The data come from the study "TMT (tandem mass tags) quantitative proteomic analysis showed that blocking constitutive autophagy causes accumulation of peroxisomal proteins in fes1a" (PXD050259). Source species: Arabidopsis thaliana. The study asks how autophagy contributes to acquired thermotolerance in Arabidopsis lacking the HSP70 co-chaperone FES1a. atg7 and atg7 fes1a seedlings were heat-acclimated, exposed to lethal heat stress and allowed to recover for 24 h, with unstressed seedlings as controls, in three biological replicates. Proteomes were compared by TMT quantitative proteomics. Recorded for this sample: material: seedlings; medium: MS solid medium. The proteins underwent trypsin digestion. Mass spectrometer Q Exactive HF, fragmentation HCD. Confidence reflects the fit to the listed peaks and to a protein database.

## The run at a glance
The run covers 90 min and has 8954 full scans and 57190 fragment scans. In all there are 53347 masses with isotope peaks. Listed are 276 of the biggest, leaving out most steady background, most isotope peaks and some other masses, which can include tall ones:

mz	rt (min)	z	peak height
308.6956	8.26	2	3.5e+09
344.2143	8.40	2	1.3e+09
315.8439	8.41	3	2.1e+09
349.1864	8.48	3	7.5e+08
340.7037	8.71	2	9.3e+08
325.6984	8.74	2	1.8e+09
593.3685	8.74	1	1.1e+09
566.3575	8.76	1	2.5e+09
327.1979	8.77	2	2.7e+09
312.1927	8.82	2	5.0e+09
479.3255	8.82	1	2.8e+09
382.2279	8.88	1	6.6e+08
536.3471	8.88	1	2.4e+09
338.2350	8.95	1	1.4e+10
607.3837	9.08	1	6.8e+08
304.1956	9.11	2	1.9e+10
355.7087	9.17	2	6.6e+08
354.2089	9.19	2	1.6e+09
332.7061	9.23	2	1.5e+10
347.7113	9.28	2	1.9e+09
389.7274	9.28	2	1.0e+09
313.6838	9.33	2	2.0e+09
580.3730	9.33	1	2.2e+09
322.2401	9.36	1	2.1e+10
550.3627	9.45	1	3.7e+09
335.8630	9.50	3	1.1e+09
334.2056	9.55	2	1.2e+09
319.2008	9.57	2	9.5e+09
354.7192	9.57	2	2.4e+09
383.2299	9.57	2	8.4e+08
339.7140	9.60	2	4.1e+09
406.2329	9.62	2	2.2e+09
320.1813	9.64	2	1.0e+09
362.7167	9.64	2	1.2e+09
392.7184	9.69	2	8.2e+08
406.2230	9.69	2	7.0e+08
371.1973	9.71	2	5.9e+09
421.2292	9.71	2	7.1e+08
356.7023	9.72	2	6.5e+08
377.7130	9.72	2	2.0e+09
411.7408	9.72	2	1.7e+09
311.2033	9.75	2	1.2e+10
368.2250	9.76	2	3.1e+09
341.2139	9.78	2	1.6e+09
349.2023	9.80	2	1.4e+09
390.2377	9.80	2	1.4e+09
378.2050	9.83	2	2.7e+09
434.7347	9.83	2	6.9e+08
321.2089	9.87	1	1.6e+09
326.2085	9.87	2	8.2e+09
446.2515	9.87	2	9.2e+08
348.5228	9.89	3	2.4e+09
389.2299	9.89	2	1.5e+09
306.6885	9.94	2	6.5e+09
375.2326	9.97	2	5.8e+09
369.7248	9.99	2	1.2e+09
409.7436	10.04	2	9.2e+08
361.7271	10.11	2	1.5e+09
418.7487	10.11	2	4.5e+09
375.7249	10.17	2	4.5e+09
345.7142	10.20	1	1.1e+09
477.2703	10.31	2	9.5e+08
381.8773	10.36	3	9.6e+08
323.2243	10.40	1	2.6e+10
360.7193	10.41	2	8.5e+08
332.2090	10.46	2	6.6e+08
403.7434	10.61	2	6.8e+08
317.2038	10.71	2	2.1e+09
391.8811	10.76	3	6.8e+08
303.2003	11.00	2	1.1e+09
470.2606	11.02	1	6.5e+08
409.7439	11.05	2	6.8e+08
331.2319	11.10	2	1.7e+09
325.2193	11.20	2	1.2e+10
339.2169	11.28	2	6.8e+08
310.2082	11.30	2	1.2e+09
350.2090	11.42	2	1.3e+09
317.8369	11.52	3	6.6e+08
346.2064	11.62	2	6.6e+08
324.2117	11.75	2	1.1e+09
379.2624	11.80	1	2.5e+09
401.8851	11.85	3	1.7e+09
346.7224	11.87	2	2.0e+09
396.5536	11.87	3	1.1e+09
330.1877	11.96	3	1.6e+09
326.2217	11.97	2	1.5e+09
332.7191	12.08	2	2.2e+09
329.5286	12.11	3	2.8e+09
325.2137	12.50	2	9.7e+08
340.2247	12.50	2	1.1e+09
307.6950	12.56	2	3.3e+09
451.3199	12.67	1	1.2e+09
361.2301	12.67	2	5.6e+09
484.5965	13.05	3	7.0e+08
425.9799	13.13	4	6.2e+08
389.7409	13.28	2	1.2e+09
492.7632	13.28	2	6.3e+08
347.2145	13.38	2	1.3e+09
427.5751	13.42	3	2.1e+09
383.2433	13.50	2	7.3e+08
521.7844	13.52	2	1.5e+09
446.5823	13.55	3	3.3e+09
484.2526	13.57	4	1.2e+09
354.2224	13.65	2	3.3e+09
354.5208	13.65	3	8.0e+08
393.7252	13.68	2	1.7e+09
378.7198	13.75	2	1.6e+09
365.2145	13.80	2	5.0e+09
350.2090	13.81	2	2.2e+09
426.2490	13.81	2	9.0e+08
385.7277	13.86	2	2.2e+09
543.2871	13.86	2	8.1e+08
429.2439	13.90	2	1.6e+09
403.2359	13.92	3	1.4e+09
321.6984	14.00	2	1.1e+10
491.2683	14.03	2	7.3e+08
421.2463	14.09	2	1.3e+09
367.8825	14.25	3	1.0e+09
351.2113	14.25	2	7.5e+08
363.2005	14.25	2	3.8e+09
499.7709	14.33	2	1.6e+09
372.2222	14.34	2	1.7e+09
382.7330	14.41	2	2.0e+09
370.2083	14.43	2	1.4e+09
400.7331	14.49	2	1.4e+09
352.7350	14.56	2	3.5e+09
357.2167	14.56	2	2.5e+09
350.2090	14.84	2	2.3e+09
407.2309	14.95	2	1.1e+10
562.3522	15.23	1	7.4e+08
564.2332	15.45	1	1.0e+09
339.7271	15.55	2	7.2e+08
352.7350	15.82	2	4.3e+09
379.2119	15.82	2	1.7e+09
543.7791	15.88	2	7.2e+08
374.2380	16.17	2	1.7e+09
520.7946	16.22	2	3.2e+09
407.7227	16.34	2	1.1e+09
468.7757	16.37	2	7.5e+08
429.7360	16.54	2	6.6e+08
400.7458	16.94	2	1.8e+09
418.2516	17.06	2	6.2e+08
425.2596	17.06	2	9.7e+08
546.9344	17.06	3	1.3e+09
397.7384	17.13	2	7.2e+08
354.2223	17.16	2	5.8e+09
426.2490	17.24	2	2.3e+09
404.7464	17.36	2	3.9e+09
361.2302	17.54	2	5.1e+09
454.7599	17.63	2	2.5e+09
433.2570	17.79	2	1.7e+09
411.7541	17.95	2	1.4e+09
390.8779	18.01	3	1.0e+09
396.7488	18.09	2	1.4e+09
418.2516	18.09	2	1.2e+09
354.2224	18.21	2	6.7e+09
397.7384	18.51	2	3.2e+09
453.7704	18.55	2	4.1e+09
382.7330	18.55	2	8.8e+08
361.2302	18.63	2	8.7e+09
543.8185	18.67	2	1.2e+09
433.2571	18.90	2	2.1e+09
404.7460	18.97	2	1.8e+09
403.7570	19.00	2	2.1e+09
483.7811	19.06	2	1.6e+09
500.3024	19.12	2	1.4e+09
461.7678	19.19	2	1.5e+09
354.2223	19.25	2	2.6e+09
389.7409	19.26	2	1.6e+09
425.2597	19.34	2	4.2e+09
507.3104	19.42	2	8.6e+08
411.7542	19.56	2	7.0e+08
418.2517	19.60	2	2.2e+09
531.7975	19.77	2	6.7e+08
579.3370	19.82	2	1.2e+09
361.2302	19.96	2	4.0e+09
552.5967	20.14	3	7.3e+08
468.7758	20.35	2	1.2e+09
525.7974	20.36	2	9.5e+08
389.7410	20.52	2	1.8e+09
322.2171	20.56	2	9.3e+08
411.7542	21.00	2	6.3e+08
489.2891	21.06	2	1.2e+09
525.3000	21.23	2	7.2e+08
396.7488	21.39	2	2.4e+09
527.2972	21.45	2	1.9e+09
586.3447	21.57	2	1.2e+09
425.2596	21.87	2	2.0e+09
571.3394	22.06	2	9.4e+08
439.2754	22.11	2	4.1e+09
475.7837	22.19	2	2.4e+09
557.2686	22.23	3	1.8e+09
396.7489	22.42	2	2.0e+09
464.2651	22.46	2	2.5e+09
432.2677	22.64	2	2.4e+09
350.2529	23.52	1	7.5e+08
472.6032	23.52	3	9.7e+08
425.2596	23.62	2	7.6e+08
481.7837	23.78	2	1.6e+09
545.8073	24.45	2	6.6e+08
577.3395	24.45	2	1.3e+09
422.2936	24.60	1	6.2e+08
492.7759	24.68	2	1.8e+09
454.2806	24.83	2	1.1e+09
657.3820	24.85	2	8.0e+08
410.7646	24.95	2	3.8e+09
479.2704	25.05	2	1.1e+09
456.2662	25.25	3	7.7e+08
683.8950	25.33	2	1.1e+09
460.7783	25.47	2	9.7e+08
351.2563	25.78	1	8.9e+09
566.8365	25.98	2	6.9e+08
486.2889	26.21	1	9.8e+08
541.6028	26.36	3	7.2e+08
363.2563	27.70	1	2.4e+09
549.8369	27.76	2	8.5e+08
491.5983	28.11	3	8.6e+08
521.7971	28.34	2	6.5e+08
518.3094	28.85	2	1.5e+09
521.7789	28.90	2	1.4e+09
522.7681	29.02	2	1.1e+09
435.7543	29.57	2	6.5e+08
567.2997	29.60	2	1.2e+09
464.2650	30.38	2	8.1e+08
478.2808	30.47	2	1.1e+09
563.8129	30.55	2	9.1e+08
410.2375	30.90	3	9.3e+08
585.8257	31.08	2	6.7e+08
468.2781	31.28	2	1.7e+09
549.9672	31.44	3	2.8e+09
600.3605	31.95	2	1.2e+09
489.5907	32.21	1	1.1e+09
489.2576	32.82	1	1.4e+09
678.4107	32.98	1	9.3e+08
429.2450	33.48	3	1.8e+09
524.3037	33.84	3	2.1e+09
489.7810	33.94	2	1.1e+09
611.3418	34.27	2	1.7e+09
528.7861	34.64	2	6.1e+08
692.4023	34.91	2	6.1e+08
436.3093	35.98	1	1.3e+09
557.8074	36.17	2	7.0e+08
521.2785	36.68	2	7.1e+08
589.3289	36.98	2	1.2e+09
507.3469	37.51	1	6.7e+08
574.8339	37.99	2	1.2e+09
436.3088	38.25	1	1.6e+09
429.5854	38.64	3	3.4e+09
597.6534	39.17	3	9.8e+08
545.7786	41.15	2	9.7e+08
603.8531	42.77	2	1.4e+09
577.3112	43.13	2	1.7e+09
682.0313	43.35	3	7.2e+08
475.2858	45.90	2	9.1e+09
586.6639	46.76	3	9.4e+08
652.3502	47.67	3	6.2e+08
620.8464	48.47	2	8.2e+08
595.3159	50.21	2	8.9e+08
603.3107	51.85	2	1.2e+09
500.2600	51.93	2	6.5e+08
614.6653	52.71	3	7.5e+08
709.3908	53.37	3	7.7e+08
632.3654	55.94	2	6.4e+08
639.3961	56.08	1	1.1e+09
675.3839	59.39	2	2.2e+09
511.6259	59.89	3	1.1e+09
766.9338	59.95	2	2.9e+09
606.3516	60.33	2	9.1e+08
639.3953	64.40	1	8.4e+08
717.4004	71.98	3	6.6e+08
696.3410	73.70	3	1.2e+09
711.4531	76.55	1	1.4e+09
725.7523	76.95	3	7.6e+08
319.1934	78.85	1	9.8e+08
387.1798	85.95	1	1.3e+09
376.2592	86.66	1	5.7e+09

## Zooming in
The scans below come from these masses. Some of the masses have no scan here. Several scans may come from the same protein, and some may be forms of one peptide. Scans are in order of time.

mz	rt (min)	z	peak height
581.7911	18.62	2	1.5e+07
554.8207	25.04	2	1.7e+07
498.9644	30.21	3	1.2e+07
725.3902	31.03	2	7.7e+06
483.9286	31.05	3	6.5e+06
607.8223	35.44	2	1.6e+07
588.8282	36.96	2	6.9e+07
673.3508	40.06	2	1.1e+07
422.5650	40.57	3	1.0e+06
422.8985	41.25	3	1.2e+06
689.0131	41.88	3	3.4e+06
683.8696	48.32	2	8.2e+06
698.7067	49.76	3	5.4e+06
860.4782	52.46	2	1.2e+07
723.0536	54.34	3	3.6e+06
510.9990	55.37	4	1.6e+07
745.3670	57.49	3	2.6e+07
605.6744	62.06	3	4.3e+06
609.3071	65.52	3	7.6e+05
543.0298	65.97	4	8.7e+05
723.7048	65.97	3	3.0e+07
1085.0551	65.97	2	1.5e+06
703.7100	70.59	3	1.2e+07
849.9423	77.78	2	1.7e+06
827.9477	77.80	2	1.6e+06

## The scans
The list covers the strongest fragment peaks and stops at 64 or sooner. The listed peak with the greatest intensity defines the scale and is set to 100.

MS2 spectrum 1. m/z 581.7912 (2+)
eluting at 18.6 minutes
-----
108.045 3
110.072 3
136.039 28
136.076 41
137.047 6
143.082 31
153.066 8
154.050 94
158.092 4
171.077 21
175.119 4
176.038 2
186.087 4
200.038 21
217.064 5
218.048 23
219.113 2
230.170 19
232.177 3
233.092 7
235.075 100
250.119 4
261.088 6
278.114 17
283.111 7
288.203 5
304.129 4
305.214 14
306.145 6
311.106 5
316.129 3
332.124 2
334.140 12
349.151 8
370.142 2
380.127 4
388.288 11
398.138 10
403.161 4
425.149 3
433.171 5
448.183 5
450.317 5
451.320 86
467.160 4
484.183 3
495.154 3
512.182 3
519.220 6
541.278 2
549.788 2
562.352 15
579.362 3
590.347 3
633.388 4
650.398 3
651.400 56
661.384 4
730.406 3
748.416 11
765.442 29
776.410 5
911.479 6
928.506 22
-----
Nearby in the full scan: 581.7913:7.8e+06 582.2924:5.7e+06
Fragment ions: 136.076 = imm(Y), 158.092 = NA-CO internal, 171.077 = b2-CH4SO, 186.087 = NA internal, 217.064 = b2-H2O, 235.075 = b2, 250.119 = YN-CO internal, 278.114 = YN internal, 283.111 = M(+15.99)Y-CO internal, 305.214 = whole tag, 311.106 = M(+15.99)Y internal, 334.140 = b3-CH4SO, 349.151 = YNA internal, 370.142 = a3, 380.127 = b3-H2O, 398.138 = b3, 425.149 = M(+15.99)YN internal, 448.183 = b4-CH4SO, 451.320 = y1, 484.183 = a4, 495.154 = b4-NH3, 512.182 = b4, 519.220 = b5-CH4SO, 549.788 = parent-CH4SO++, 562.352 = y2-H2O, 633.388 = y3-H2O, 651.400 = y3, 748.416 = y4-NH3, 765.442 = y4, 911.479 = y5-NH3, 928.506 = y5
Rank 1: SM(+15.99)YNAEK(+304.21) (95%)
Source protein: Small ribosomal subunit protein uS8z/uS8w (RPS15AA, P42798) (or a close relative)

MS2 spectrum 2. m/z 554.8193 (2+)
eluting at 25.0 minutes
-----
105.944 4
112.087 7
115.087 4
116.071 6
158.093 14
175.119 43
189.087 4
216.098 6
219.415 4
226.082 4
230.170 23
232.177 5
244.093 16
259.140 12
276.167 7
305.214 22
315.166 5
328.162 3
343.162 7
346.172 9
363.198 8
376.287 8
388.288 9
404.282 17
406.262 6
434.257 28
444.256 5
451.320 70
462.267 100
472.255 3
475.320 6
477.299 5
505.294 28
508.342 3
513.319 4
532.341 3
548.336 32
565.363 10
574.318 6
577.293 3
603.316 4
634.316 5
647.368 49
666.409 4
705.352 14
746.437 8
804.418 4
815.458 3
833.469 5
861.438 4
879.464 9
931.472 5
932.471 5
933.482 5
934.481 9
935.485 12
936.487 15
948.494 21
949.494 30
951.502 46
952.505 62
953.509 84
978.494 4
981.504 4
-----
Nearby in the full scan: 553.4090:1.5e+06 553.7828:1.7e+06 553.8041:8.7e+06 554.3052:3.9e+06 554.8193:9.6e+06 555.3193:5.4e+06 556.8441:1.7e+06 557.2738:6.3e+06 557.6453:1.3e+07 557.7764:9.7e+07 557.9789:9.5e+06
Fragment ions: 112.087 = imm(R-NH3), 158.093 = y1-NH3, 175.119 = y1, 244.093 = AGD internal, 259.140 = y2-NH3, 276.167 = y2, 305.214 = whole tag, 343.162 = AGDV internal, 346.172 = y3-NH3, 363.198 = y3, 376.287 = a1, 404.282 = b1, 444.256 = y4-H2O, 462.267 = y4, 475.320 = b2, 532.341 = b3, 577.293 = y5, 634.316 = y6, 647.368 = b4, 705.352 = y7, 746.437 = b5, 815.458 = b6-H2O, 833.469 = b6
Rank 1: (+304.21)-VAGDVSTR (99%)
Source protein: UDP-glycosyltransferase 71B1 (UGT71B1, Q9LSY9)

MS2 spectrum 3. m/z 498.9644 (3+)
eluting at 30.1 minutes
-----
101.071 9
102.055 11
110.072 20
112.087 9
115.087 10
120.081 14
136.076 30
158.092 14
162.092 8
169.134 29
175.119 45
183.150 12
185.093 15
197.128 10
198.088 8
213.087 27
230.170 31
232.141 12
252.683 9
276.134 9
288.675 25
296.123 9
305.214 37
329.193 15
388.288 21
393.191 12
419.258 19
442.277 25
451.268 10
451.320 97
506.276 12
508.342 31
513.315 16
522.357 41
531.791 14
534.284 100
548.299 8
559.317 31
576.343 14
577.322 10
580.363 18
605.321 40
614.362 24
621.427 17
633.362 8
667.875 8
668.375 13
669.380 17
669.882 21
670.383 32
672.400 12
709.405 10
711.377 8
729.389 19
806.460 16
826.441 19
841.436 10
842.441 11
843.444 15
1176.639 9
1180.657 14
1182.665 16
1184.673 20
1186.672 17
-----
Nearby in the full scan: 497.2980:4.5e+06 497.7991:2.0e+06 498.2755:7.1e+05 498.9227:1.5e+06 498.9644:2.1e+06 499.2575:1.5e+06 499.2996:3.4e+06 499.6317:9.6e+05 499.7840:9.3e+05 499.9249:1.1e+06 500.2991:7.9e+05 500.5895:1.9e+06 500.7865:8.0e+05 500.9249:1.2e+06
Fragment ions: 102.055 = imm(E), 112.087 = imm(R-NH3), 288.675 = b2++, 305.214 = whole tag, 451.268 = y5-H2O++, 451.320 = y1, 559.317 = b2-NH3, 576.343 = b2, 580.363 = y2, 672.400 = b3-NH3, 709.405 = y3, 806.460 = y4
Rank 1: (+304.21)-RDIPEEK(+304.21) (99%)
Source protein: Lactoylglutathione lyase GLX1 (GLX1, O65398) (or a close relative)

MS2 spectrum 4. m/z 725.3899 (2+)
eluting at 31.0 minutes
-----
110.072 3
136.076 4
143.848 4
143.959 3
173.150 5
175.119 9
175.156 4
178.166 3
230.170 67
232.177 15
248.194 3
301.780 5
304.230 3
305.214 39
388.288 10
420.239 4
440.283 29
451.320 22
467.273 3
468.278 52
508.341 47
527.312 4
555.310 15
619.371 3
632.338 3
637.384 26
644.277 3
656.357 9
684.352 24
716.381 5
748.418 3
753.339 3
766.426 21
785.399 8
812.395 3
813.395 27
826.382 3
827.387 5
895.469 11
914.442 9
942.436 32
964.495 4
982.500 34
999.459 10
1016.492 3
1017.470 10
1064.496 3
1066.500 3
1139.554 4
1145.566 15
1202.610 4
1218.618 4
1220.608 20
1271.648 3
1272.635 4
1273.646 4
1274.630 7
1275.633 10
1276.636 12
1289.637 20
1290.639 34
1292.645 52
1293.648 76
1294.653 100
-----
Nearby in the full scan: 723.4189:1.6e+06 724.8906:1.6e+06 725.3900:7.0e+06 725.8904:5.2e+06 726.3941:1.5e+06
Fragment ions: 136.076 = imm(Y), 305.214 = whole tag, 440.283 = a1, 451.320 = y1, 468.278 = b1, 508.341 = y2, 527.312 = a2, 555.310 = b2, 619.371 = y3-H2O, 637.384 = y3, 656.357 = a3, 684.352 = b3, 716.381 = parent-H2O++, 748.418 = y4-H2O, 766.426 = y4, 785.399 = a4, 813.395 = b4, 895.469 = y5, 914.442 = a5, 942.436 = b5, 964.495 = y6-H2O, 982.500 = y6, 999.459 = b6
Rank 1: (+304.21)-YSEEEGK(+304.21) (99%)
Source protein: Probable alpha,alpha-trehalose-phosphate synthase [UDP-forming] 7 (TPS7, Q9LMI0)

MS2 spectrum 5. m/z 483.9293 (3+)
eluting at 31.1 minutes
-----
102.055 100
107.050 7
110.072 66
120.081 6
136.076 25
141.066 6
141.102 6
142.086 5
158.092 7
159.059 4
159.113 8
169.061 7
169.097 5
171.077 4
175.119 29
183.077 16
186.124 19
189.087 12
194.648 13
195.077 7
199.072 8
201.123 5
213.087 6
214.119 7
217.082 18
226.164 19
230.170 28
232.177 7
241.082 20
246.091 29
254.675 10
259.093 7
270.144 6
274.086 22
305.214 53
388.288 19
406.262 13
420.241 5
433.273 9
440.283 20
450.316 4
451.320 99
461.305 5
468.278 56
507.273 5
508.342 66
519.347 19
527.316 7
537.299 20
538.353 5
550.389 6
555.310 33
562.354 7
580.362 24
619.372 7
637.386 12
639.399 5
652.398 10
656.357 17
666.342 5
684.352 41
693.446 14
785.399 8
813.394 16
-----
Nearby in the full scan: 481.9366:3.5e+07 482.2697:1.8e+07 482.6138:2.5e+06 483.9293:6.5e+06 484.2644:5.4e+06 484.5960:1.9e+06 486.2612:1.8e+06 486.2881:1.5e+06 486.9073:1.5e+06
Same neutral mass as scan 4, in a different charge state and at about the same time. Shared peaks include that scan's b1, b2, b3, b4, y1, y2 and y3.
Fragment ions: 102.055 = imm(E), 136.076 = imm(Y), 226.164 = y1++, 254.675 = y2++, 305.214 = whole tag, 440.283 = a1, 451.320 = y1, 468.278 = b1, 508.342 = y2, 527.316 = a2, 537.299 = b2-H2O, 555.310 = b2, 619.372 = y3-H2O, 637.386 = y3, 656.357 = a3, 666.342 = b3-H2O, 684.352 = b3, 785.399 = a4, 813.394 = b4
Rank 1: (+304.21)-YSEEEGK(+304.21) (95%)
Source protein: Probable alpha,alpha-trehalose-phosphate synthase [UDP-forming] 7 (TPS7, Q9LMI0)

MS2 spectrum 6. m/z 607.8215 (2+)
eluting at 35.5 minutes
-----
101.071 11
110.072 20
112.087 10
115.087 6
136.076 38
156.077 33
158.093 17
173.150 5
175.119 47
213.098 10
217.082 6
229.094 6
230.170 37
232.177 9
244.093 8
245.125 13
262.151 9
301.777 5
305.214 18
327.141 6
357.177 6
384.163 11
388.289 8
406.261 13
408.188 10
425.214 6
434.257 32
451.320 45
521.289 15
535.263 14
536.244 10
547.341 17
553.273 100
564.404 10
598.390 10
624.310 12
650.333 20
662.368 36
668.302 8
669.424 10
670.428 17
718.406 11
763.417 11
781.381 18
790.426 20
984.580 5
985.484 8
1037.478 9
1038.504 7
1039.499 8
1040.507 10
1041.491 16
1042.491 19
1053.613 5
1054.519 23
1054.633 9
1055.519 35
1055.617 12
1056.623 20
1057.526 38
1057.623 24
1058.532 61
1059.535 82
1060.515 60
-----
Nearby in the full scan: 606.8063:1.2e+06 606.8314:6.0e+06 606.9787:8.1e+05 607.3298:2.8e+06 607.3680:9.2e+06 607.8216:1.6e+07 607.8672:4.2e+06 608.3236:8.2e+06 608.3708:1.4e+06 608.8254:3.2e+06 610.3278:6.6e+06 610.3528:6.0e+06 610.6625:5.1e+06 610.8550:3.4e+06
Fragment ions: 101.071 = imm(Q), 112.087 = imm(R-NH3), 136.076 = imm(Y), 158.093 = y1-NH3, 175.119 = y1, 245.125 = y2-NH3, 262.151 = y2, 305.214 = whole tag, 357.177 = LDQ internal, 406.261 = a1, 408.188 = y3-NH3, 425.214 = y3, 434.257 = b1, 535.263 = y4-H2O, 536.244 = y4-NH3, 547.341 = b2, 553.273 = y4, 662.368 = b3, 668.302 = y5, 781.381 = y6, 790.426 = b4
Rank 1: (+304.21)-ELDQYSR (90%)

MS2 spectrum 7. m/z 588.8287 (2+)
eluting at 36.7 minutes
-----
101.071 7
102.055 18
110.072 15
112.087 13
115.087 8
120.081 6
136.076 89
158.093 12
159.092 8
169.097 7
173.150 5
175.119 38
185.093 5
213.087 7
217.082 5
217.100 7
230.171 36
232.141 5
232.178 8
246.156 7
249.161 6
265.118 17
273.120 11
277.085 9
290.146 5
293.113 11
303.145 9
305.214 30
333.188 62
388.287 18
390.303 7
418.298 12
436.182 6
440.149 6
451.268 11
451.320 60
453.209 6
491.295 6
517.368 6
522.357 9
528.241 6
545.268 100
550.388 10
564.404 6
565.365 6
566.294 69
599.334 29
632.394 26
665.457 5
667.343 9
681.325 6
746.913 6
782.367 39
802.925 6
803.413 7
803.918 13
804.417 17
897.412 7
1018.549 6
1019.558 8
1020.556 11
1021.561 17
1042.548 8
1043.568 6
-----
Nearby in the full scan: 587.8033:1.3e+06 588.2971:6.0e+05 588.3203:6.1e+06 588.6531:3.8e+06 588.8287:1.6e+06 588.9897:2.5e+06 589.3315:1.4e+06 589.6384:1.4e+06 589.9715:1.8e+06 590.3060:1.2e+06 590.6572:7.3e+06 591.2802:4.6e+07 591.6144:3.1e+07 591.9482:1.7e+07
Fragment ions: 112.087 = imm(R-NH3), 158.093 = y1-NH3, 175.119 = y1, 232.141 = y2, 305.214 = whole tag, 333.188 = y3, 390.303 = a1, 418.298 = b1, 517.368 = b2, 528.241 = y5-NH3, 545.268 = y5, 632.394 = b3
Rank 1: (+304.21)-IVDPDTGR (85%); or anything else (15%)
Source protein: 4-coumarate--CoA ligase-like 2 (4CLL2, Q84P25) (or a close relative)

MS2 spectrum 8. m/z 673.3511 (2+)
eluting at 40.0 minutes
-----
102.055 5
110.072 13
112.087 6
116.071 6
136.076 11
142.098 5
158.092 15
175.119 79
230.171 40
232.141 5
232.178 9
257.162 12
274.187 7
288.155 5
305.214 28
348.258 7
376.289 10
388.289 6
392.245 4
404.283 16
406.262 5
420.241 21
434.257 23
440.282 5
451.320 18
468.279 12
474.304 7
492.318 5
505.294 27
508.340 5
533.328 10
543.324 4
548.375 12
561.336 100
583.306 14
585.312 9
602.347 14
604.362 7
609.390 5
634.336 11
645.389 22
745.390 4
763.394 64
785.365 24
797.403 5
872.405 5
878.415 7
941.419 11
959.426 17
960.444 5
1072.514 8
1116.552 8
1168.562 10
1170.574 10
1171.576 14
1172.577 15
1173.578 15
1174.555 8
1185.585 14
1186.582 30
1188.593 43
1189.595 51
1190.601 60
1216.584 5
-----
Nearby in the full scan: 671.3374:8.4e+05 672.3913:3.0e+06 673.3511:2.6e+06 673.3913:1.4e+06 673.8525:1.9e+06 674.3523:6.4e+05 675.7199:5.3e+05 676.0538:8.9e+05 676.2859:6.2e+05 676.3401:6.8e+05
Fragment ions: 112.087 = imm(R-NH3), 136.076 = imm(Y), 158.092 = y1-NH3, 175.119 = y1, 257.162 = y2-NH3, 274.187 = y2, 288.155 = SSL internal, 305.214 = whole tag, 440.282 = a1, 468.279 = b1, 474.304 = y4, 543.324 = y5-H2O, 561.336 = y5, 583.306 = b2, 745.390 = y7-H2O, 763.394 = y7, 785.365 = b4, 872.405 = b5, 878.415 = y8, 941.419 = b6-H2O, 959.426 = b6, 1072.514 = b7, 1171.576 = b8, 1172.577 = b8 iso1, 1173.578 = b8 iso2
Rank 1: (+304.21)-YDSDSSLVR (99%)
Source protein: WD repeat-containing protein 55 (WDR55, O80775)

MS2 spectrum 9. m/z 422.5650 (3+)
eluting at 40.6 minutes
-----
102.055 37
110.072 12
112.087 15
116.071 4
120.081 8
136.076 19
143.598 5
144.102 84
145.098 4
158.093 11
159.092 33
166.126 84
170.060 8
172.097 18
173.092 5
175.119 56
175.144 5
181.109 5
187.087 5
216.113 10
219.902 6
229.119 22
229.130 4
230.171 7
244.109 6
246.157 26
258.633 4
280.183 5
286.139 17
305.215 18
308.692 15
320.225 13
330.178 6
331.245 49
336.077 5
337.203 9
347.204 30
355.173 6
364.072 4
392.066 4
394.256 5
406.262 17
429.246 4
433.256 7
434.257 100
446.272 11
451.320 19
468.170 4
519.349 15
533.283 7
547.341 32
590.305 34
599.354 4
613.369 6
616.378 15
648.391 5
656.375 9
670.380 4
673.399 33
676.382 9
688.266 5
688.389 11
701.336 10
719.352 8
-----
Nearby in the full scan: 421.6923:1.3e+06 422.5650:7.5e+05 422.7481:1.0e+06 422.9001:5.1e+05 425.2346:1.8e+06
Fragment ions: 102.055 = imm(E), 112.087 = imm(R-NH3), 158.093 = y1-NH3, 159.092 = imm(W), 175.119 = y1, 229.130 = y2-NH3, 246.157 = y2, 258.633 = y4-NH3++, 305.215 = whole tag, 330.178 = y3-NH3, 347.204 = y3, 406.262 = a1, 434.257 = b1, 519.349 = a2, 533.283 = y4, 547.341 = b2, 590.305 = y5, 648.391 = a3, 676.382 = b3, 701.336 = y6-H2O, 719.352 = y6
Rank 1: (+304.21)-EIEGWTAR (99%)
Source protein: Small ribosomal subunit protein uS8z/uS8w (RPS15AA, P42798) (or a close relative)

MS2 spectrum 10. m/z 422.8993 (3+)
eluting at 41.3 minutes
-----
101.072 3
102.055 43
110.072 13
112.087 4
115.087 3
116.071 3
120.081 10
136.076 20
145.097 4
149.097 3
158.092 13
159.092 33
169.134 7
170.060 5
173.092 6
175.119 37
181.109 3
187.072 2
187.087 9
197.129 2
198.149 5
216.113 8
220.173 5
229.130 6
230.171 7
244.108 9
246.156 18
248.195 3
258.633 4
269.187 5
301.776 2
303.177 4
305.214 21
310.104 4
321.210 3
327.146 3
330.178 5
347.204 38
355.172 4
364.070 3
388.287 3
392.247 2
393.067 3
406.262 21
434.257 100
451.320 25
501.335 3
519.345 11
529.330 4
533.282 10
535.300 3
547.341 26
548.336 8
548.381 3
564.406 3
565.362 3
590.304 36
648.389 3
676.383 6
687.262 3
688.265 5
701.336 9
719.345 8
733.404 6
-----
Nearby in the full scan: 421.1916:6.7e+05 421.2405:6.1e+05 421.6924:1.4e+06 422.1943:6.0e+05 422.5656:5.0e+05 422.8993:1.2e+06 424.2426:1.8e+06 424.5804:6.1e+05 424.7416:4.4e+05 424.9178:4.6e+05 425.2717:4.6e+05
Fragment ions: 102.055 = imm(E), 112.087 = imm(R-NH3), 145.097 = TA-CO internal, 158.092 = y1-NH3, 159.092 = imm(W), 173.092 = TA internal, 175.119 = y1, 187.072 = EG internal, 216.113 = GW-CO internal, 229.130 = y2-NH3, 244.108 = GW internal, 246.156 = y2, 258.633 = y4-NH3++, 305.214 = whole tag, 330.178 = y3-NH3, 347.204 = y3, 406.262 = a1, 434.257 = b1, 519.345 = a2, 529.330 = b2-H2O, 533.282 = y4, 547.341 = b2, 590.304 = y5, 648.389 = a3, 676.383 = b3, 701.336 = y6-H2O, 719.345 = y6, 733.404 = b4
Rank 1: (+304.21)-EIEGWTAR as its M+1 isotope (99%)
Source protein: Small ribosomal subunit protein uS8z/uS8w (RPS15AA, P42798) (or a close relative)

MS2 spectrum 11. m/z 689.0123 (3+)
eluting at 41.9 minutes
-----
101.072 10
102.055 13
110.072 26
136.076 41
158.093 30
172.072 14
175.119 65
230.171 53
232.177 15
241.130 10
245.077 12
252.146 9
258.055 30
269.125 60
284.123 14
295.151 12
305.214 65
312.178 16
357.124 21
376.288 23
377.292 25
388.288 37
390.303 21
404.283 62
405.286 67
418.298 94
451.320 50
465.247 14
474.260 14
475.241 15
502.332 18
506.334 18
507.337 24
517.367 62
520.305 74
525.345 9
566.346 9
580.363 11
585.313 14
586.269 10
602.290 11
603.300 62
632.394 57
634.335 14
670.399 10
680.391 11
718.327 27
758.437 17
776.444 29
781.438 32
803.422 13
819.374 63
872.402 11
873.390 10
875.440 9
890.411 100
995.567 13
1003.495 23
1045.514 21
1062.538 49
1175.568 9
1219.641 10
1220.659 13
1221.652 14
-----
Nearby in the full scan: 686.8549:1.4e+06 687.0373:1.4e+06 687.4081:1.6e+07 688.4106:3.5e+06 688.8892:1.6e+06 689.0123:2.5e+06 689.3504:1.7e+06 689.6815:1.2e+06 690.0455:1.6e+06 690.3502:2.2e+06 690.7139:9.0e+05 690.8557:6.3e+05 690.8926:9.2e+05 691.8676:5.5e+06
Fragment ions: 101.072 = imm(Q), 110.072 = imm(H), 136.076 = imm(Y), 158.093 = y1-NH3, 172.072 = NG internal, 175.119 = y1, 295.151 = y2-NH3, 305.214 = whole tag, 312.178 = y2, 390.303 = a1, 418.298 = b1, 475.241 = y3, 517.367 = b2, 586.269 = y4-NH3, 603.300 = y4, 632.394 = b3, 718.327 = y5, 758.437 = b5-H2O, 776.444 = b5, 819.374 = y6, 872.402 = y7-H2O, 873.390 = y7-NH3, 890.411 = y7, 1003.495 = y8, 1045.514 = b8-NH3, 1062.538 = b8
Rank 1: (+304.21)-IVDGSNGDIATDQYHR (99%)
Source protein: Beta-glucosidase 46 (BGLU46, O80690)

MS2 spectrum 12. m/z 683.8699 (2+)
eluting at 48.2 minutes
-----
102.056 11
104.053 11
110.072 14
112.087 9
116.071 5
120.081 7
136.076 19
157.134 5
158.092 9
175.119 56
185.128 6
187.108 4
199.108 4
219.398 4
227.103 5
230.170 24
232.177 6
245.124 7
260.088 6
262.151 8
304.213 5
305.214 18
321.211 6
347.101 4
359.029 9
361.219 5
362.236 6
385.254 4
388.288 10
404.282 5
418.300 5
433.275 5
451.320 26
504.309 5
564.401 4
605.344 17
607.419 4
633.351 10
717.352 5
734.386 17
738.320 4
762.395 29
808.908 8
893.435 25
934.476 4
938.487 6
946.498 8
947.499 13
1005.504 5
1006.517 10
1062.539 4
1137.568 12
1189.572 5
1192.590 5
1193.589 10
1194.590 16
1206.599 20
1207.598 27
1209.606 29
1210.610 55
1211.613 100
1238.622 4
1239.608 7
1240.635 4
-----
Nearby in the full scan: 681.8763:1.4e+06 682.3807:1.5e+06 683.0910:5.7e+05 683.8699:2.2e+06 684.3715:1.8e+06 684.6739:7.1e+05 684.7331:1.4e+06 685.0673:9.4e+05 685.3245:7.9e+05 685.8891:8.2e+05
Fragment ions: 102.056 = imm(E), 104.053 = imm(M), 112.087 = imm(R-NH3), 158.092 = y1-NH3, 175.119 = y1, 245.124 = y2-NH3, 262.151 = y2, 305.214 = whole tag, 361.219 = y3, 362.236 = b1, 433.275 = b2, 504.309 = b3, 605.344 = y5, 633.351 = b4, 734.386 = y6, 762.395 = b5, 893.435 = b6, 1005.504 = y9, 1006.517 = b7
Rank 1: (+304.21)-GAAEEMIVSR (99%)
Source protein: UDP-glycosyltransferase 84A3 (UGT84A3, O23401)

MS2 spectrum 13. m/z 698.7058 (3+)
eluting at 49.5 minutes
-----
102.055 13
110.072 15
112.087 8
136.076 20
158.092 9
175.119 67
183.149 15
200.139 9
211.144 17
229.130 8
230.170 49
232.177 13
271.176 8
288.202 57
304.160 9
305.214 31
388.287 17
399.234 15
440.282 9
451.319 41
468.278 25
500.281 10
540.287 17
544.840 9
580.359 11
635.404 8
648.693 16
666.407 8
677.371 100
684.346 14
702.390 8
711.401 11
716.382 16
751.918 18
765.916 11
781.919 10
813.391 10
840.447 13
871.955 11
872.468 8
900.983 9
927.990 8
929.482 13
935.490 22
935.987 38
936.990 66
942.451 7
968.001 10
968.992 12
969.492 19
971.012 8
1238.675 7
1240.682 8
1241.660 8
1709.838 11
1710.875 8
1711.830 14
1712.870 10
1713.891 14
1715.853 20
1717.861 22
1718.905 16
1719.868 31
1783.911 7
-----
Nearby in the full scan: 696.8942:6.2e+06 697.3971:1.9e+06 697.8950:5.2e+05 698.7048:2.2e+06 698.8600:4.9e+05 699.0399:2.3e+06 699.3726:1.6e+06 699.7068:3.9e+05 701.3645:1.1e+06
Against scan 5, the neutral mass is about 644.33 Da heavier. Shared peaks include that scan's b1, b3 and b4.
Fragment ions: 102.055 = imm(E), 112.087 = imm(R-NH3), 136.076 = imm(Y), 158.092 = y1-NH3, 175.119 = y1, 271.176 = y2-NH3, 288.202 = y2, 305.214 = whole tag, 399.234 = y3-H2O, 440.282 = a1, 468.278 = b1, 500.281 = y4-CH4SO, 677.371 = parent-CH4SO+++, 684.346 = b3, 716.382 = b7++, 765.916 = b8++, 813.391 = b4
Rank 1: (+304.21)-YSEEEGK(+304.21)VM(+15.99)ELR (99%)
Source protein: Probable alpha,alpha-trehalose-phosphate synthase [UDP-forming] 7 (TPS7, Q9LMI0)

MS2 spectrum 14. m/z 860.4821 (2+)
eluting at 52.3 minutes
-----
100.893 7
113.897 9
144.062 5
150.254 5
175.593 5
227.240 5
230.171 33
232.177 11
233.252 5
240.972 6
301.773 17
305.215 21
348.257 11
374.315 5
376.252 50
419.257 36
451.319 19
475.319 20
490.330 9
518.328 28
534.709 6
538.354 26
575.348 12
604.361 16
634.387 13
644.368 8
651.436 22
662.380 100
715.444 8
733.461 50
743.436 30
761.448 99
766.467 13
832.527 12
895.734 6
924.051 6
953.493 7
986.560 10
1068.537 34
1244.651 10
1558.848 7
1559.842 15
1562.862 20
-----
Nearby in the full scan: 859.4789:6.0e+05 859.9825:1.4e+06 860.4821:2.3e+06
Fragment ions: -
Rank 1: no confident match

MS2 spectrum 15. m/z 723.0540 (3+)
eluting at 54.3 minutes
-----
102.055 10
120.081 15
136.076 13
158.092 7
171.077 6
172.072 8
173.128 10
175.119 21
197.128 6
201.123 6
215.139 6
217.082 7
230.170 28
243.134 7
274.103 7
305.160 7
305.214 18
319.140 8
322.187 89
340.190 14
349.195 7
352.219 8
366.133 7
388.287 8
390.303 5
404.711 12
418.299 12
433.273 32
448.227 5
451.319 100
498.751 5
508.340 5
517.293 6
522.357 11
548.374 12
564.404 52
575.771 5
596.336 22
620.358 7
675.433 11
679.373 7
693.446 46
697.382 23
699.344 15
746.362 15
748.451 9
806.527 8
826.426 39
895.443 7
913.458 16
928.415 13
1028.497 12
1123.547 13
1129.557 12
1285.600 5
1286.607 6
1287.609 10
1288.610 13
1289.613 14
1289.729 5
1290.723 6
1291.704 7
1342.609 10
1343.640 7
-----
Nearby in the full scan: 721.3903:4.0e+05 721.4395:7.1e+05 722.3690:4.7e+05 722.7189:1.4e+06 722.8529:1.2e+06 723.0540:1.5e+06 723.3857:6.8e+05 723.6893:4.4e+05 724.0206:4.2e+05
Fragment ions: 102.055 = imm(E), 136.076 = imm(Y), 173.128 = SI-CO internal, 201.123 = SI internal, 215.139 = IE-CO internal, 217.082 = ES internal, 243.134 = IE internal, 274.103 = TDG internal, 305.214 = whole tag, 433.273 = b1, 451.319 = y1, 564.404 = y2, 596.336 = b2, 675.433 = y3-H2O, 679.373 = b3-H2O, 693.446 = y3, 697.382 = b3, 806.527 = y4, 826.426 = b4, 895.443 = b5-H2O, 913.458 = b5, 1342.609 = b10-H2O
Rank 1: (+304.21)-QYTESTDGSSIEIK(+304.21) as its M+1 isotope (99%)
Source protein: Probable alpha,alpha-trehalose-phosphate synthase [UDP-forming] 7 (TPS7, Q9LMI0)

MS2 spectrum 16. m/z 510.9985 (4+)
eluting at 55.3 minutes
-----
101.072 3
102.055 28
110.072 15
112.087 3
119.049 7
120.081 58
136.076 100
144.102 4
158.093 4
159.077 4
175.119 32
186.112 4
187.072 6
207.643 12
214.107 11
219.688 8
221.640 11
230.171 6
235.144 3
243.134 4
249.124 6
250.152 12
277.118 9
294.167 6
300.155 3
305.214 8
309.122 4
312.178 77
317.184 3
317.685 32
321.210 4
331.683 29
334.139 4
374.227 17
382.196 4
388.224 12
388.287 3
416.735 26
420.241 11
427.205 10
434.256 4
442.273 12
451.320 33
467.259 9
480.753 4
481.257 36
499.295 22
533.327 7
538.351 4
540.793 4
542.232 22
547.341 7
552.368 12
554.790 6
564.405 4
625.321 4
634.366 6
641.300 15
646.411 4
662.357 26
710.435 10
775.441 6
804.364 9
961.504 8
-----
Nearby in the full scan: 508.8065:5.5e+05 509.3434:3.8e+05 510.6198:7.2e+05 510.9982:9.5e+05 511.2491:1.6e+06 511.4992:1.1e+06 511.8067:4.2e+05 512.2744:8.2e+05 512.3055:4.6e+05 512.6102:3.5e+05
Fragment ions: 102.055 = imm(E), 110.072 = imm(H), 112.087 = imm(R-NH3), 120.081 = imm(F), 136.076 = imm(Y), 158.093 = y1-NH3, 159.077 = GE-CO internal, 175.119 = y1, 187.072 = GE internal, 214.107 = y3++, 221.640 = b1++, 249.124 = EF-CO internal, 250.152 = b2++, 277.118 = EF internal, 294.167 = y2-H2O, 300.155 = IGE internal, 305.214 = whole tag, 312.178 = y2, 331.683 = b3++, 334.139 = GEF internal, 388.224 = b4++, 416.735 = b5++, 427.205 = y3, 442.273 = b1, 481.257 = b6++, 499.295 = b2, 542.232 = y4, 554.790 = b7++, 634.366 = a3, 641.300 = y5, 662.357 = b3, 775.441 = b4, 804.364 = y6, 961.504 = b6
Rank 1: (+304.21)-HGYIGEFEYVDDHR (99%)
Source protein: Small ribosomal subunit protein uS8z/uS8w (RPS15AA, P42798) (or a close relative)

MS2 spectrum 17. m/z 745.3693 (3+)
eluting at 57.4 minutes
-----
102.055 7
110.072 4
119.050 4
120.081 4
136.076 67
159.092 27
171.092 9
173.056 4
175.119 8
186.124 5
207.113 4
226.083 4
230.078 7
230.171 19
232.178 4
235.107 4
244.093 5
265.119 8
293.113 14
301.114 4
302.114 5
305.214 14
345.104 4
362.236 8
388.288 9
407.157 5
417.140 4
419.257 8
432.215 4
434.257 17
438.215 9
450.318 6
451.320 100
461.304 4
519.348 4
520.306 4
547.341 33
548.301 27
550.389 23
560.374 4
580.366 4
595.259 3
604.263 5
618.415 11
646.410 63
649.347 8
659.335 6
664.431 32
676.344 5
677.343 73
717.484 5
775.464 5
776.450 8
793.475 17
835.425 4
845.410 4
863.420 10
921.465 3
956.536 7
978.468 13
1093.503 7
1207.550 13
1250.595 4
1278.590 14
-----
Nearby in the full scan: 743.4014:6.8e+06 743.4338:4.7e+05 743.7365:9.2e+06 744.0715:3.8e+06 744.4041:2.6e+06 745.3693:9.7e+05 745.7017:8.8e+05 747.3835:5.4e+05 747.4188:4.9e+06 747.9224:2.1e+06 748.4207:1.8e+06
Fragment ions: 102.055 = imm(E), 136.076 = imm(Y), 159.092 = imm(W), 173.056 = DG internal, 207.113 = AY-CO internal, 226.083 = EN-H2O internal, 230.078 = DGG internal, 235.107 = AY internal, 244.093 = EN internal, 265.119 = YE-CO internal, 293.113 = YE internal, 301.114 = DGGA internal, 302.114 = WD internal, 305.214 = whole tag, 345.104 = DDGG internal, 362.236 = b1, 407.157 = YEN internal, 417.140 = WDD internal, 419.257 = b2, 451.320 = y1, 520.306 = a3, 548.301 = b3, 550.389 = y2, 649.347 = a4, 659.335 = b4-H2O, 664.431 = y3, 677.343 = b4, 775.464 = y4-H2O, 776.450 = y4-NH3, 793.475 = y4, 835.425 = a5, 845.410 = b5-H2O, 863.420 = b5, 956.536 = y5
Rank 1: (+304.21)-GGEEWDDGGAYENVK(+304.21) (99%)
Source protein: Jacalin-related lectin 35 (JAL35, O04309)

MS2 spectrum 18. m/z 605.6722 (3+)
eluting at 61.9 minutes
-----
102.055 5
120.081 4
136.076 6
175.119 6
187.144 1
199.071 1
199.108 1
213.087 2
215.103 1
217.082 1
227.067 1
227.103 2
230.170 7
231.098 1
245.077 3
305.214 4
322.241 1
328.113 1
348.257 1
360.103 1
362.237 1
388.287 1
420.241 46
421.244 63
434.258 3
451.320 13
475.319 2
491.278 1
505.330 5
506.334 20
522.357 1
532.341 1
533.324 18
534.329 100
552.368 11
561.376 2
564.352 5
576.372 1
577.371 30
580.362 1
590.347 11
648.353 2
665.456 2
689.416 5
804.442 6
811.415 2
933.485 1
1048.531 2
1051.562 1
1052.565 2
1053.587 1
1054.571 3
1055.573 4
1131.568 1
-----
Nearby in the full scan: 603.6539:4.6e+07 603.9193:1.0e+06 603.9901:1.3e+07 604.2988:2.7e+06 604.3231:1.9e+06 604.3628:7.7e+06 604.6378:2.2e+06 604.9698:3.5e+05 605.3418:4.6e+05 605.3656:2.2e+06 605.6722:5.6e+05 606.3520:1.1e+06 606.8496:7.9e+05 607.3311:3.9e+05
Fragment ions: -
Rank 1: not identified
Part of the spectrum fits: (+304.21)-GLDVDEDTLTK(+304.21)/3 at m/z 605.34, with 451.320 = y1, 475.319 = b2, 552.368 = y2, 590.347 = b3, 665.456 = y3, 689.416 = b4, 804.442 = b5, 933.485 = b6

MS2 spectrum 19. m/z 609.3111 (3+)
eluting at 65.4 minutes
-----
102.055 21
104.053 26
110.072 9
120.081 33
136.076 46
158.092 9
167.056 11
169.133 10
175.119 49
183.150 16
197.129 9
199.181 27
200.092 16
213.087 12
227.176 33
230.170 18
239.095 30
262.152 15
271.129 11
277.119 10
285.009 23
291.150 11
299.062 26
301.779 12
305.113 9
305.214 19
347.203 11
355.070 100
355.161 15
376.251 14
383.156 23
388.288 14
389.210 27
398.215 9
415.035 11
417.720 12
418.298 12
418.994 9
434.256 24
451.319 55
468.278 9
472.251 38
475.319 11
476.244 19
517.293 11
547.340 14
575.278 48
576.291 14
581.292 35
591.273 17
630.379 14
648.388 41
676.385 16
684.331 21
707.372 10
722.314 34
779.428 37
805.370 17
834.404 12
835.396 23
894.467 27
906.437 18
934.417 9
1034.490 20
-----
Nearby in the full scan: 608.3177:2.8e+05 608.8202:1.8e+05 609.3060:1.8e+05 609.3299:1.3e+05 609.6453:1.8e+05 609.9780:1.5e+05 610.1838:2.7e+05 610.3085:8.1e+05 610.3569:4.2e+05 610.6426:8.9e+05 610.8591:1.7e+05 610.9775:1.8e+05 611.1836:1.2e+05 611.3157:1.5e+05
Fragment ions: 102.055 = imm(E), 104.053 = imm(M), 158.092 = y1-NH3, 175.119 = y1, 262.152 = y2, 305.214 = whole tag, 418.298 = b1, 547.340 = b2, 575.278 = y5, 630.379 = b3-H2O, 648.388 = b3, 779.428 = b4, 805.370 = y7, 934.417 = y8
Rank 1: (+304.21)-LETMIETEPSESR (99%)
Source protein: 4-coumarate--CoA ligase-like 2 (4CLL2, Q84P25)

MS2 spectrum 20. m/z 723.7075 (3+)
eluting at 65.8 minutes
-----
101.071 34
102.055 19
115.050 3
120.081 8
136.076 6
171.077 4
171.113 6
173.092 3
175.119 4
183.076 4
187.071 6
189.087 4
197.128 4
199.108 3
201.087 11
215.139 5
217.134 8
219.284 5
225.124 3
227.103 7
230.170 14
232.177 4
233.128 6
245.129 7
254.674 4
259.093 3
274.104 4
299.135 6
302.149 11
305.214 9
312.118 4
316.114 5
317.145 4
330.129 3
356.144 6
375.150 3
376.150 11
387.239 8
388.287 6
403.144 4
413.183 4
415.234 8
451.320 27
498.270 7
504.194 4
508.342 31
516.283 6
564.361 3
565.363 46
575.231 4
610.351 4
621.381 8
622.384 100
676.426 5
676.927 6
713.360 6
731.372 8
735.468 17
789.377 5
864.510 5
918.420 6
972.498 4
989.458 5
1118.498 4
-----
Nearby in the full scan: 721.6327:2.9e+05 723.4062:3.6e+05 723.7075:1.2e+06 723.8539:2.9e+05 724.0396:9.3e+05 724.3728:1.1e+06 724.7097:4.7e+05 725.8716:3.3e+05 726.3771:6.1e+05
Fragment ions: 101.071 = imm(Q), 102.055 = imm(E), 115.050 = GG internal, 120.081 = imm(F), 171.077 = b2-H2O, 171.113 = GL internal, 173.092 = EA-CO internal, 183.076 = EA-H2O internal, 187.071 = GE internal, 189.087 = b2, 197.128 = LT-H2O internal, 201.087 = EA internal, 215.139 = LT internal, 217.134 = PF-CO internal, 245.129 = PF internal, 254.674 = y2++, 259.093 = EE internal, 274.104 = SGE internal, 299.135 = b3-H2O, 302.149 = PFG internal, 305.214 = whole tag, 312.118 = EEA-H2O internal, 316.114 = GEE internal, 317.145 = b3, 330.129 = EEA internal, 375.150 = TSGE internal, 403.144 = SGEE internal, 415.234 = PFGL internal, 451.320 = y1, 508.342 = y2, 516.283 = PFGLT internal, 565.363 = y3, 622.384 = y4, 713.360 = b7-H2O, 731.372 = b7, 735.468 = y5, 864.510 = y6
Rank 1: TSQPFGLTSGEEAELGGGK(+304.21) (99%)
Source protein: Jacalin-related lectin 35 (JAL35, O04309)

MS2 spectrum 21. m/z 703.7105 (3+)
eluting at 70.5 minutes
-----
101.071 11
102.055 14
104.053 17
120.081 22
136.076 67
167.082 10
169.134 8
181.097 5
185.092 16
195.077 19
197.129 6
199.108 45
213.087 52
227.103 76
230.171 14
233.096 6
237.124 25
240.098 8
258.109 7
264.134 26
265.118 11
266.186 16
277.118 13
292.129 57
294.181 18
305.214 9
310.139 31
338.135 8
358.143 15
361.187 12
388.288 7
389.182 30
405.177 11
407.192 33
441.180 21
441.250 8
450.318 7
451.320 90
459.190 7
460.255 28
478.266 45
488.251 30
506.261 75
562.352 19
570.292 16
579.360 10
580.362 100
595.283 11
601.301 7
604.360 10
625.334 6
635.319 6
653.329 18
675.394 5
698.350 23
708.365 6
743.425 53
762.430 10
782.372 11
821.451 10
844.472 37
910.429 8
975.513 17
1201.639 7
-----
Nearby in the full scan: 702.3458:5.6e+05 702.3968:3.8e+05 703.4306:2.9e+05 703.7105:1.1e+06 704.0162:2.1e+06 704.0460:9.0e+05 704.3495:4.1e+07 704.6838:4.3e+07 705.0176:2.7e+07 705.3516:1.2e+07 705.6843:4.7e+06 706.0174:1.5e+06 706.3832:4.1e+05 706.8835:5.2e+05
Fragment ions: 102.055 = imm(E), 136.076 = imm(Y), 305.214 = whole tag, 595.283 = y5, 604.360 = b3, 675.394 = b4, 708.365 = y6, 762.430 = b5, 821.451 = y7
Rank 1: (+304.21)-AVEASPNDSIILGEYAR (60%); or anything else (40%)
Source protein: Tetratricopeptide repeat (TPR)-like superfamily protein (AN1_LOCUS497, A0A654E862), if the peptide is right

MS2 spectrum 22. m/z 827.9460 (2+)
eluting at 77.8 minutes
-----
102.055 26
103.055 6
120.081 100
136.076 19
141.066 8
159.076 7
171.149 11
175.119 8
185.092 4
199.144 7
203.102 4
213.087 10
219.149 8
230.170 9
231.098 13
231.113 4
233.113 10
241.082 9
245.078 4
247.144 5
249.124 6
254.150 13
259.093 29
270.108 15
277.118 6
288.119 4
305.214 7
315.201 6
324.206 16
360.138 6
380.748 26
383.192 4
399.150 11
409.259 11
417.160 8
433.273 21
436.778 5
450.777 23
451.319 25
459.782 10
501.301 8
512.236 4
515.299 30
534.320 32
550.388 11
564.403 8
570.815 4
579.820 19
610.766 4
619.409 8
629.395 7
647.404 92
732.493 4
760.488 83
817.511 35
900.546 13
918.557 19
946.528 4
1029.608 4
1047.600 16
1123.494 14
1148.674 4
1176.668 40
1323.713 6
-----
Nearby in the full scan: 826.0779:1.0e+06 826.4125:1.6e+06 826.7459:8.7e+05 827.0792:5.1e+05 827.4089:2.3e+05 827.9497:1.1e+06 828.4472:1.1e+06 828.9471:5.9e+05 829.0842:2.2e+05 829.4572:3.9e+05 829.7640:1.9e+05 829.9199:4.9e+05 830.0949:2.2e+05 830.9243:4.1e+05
Fragment ions: 102.055 = imm(E), 120.081 = imm(F), 141.066 = GT-H2O internal, 159.076 = GT internal, 171.149 = VV-CO internal, 199.144 = VV internal, 203.102 = TE-CO internal, 213.087 = TE-H2O internal, 219.149 = FV-CO internal, 231.098 = TE internal, 233.113 = y2, 241.082 = EE-H2O internal, 247.144 = FV internal, 249.124 = EF-CO internal, 259.093 = EE internal, 270.108 = GTE-H2O internal, 277.118 = EF internal, 288.119 = GTE internal, 305.214 = whole tag, 360.138 = TEE internal, 417.160 = GTEE internal, 433.273 = b1, 534.320 = b2, 619.409 = a3, 629.395 = b3-H2O, 647.404 = b3, 732.493 = a4, 760.488 = b4, 817.511 = b5, 900.546 = b6-H2O, 918.557 = b6, 1047.600 = b7, 1323.713 = b9
Rank 1: (+304.21)-QTLLGTEEFVVD (99%)
Source protein: Jacalin-related lectin 35 (JAL35, O04309)

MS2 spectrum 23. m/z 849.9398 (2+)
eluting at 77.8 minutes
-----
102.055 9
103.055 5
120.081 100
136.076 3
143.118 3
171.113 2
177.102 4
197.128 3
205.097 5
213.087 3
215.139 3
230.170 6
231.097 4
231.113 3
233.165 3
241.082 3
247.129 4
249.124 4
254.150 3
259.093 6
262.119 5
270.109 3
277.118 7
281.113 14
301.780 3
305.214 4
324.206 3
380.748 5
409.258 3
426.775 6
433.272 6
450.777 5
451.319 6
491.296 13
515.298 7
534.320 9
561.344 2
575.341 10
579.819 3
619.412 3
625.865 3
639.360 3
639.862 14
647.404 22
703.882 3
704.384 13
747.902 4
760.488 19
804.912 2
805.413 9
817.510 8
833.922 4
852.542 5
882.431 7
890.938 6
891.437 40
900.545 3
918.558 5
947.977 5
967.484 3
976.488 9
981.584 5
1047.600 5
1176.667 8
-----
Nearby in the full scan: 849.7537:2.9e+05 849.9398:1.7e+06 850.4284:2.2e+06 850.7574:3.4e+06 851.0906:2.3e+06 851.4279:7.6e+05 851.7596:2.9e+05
Fragment ions: 102.055 = imm(E), 120.081 = imm(F), 247.129 = y2, 305.214 = whole tag, 433.272 = b1, 534.320 = b2, 619.412 = a3, 647.404 = b3, 760.488 = b4, 817.510 = b5, 900.545 = b6-H2O, 918.558 = b6, 1047.600 = b7
Rank 1: (+304.21)-QTLLGTEEFEID (99%)
Source protein: Jacalin-related lectin 35 (JAL35, O04309)

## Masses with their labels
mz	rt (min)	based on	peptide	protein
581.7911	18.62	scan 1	SM(+15.99)YNAEK(+304.21)	RPS15AA (or a close relative)
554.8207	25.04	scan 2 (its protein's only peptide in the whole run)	(+304.21)-VAGDVSTR	UGT71B1 (rests on one peptide)
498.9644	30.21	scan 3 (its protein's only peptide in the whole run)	(+304.21)-RDIPEEK(+304.21)	GLX1 (or a close relative) (rests on one peptide)
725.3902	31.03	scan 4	(+304.21)-YSEEEGK(+304.21)	TPS7
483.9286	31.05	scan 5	(+304.21)-YSEEEGK(+304.21)	TPS7
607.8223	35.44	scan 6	(+304.21)-ELDQYSR	-
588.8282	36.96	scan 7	(+304.21)-IVDPDTGR	4CLL2 (or a close relative)
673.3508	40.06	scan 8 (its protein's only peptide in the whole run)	(+304.21)-YDSDSSLVR	WDR55 (rests on one peptide)
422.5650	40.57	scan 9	(+304.21)-EIEGWTAR	RPS15AA (or a close relative)
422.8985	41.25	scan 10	(+304.21)-EIEGWTAR as its M+1 isotope	RPS15AA (or a close relative)
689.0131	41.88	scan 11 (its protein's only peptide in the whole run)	(+304.21)-IVDGSNGDIATDQYHR	BGLU46 (rests on one peptide)
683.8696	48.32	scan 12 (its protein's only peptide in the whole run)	(+304.21)-GAAEEMIVSR	UGT84A3 (rests on one peptide)
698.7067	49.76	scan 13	(+304.21)-YSEEEGK(+304.21)VM(+15.99)ELR	TPS7
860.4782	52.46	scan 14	not assigned	-
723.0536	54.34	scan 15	(+304.21)-QYTESTDGSSIEIK(+304.21) as its M+1 isotope	TPS7
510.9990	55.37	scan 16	(+304.21)-HGYIGEFEYVDDHR	RPS15AA (or a close relative)
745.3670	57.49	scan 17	(+304.21)-GGEEWDDGGAYENVK(+304.21)	JAL35
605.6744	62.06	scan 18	not assigned	-
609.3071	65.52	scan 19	(+304.21)-LETMIETEPSESR	4CLL2
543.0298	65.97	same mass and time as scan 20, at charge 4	TSQPFGLTSGEEAELGGGK(+304.21)	JAL35
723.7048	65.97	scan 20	TSQPFGLTSGEEAELGGGK(+304.21)	JAL35
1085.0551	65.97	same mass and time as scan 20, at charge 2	TSQPFGLTSGEEAELGGGK(+304.21)	JAL35
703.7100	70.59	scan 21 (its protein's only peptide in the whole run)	(+304.21)-AVEASPNDSIILGEYAR (uncertain)	Tetratricopeptide repeat (TPR)-like superfamily protein (A0A654E862), if the peptide is right (rests on one peptide)
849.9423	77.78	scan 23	(+304.21)-QTLLGTEEFEID	JAL35
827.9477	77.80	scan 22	(+304.21)-QTLLGTEEFVVD	JAL35

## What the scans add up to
- Scans 1, 9, 10 and 16: 3 peptides of Small ribosomal subunit protein uS8z/uS8w (RPS15AA, P42798). These scans cover residues 13-19, 44-57 and 85-92 of its 130 residues. Each could also come from a close relative.
- Scans 4, 5, 13 and 15: 3 peptides of Probable alpha,alpha-trehalose-phosphate synthase [UDP-forming] 7 (TPS7, Q9LMI0). These scans cover residues 315-326 and 685-698 of its 851 residues.
- Scans 7 and 19: 2 peptides of 4-coumarate--CoA ligase-like 2 (4CLL2, Q84P25). These scans cover residues 193-205 and 396-403 of its 565 residues. 1 of the peptides could also come from a close relative.
- Scans 17, 20, 22 and 23: 4 peptides of Jacalin-related lectin 35 (JAL35, O04309). These scans cover residues 12-26, 58-69, 104-122 and 212-223 of its 451 residues.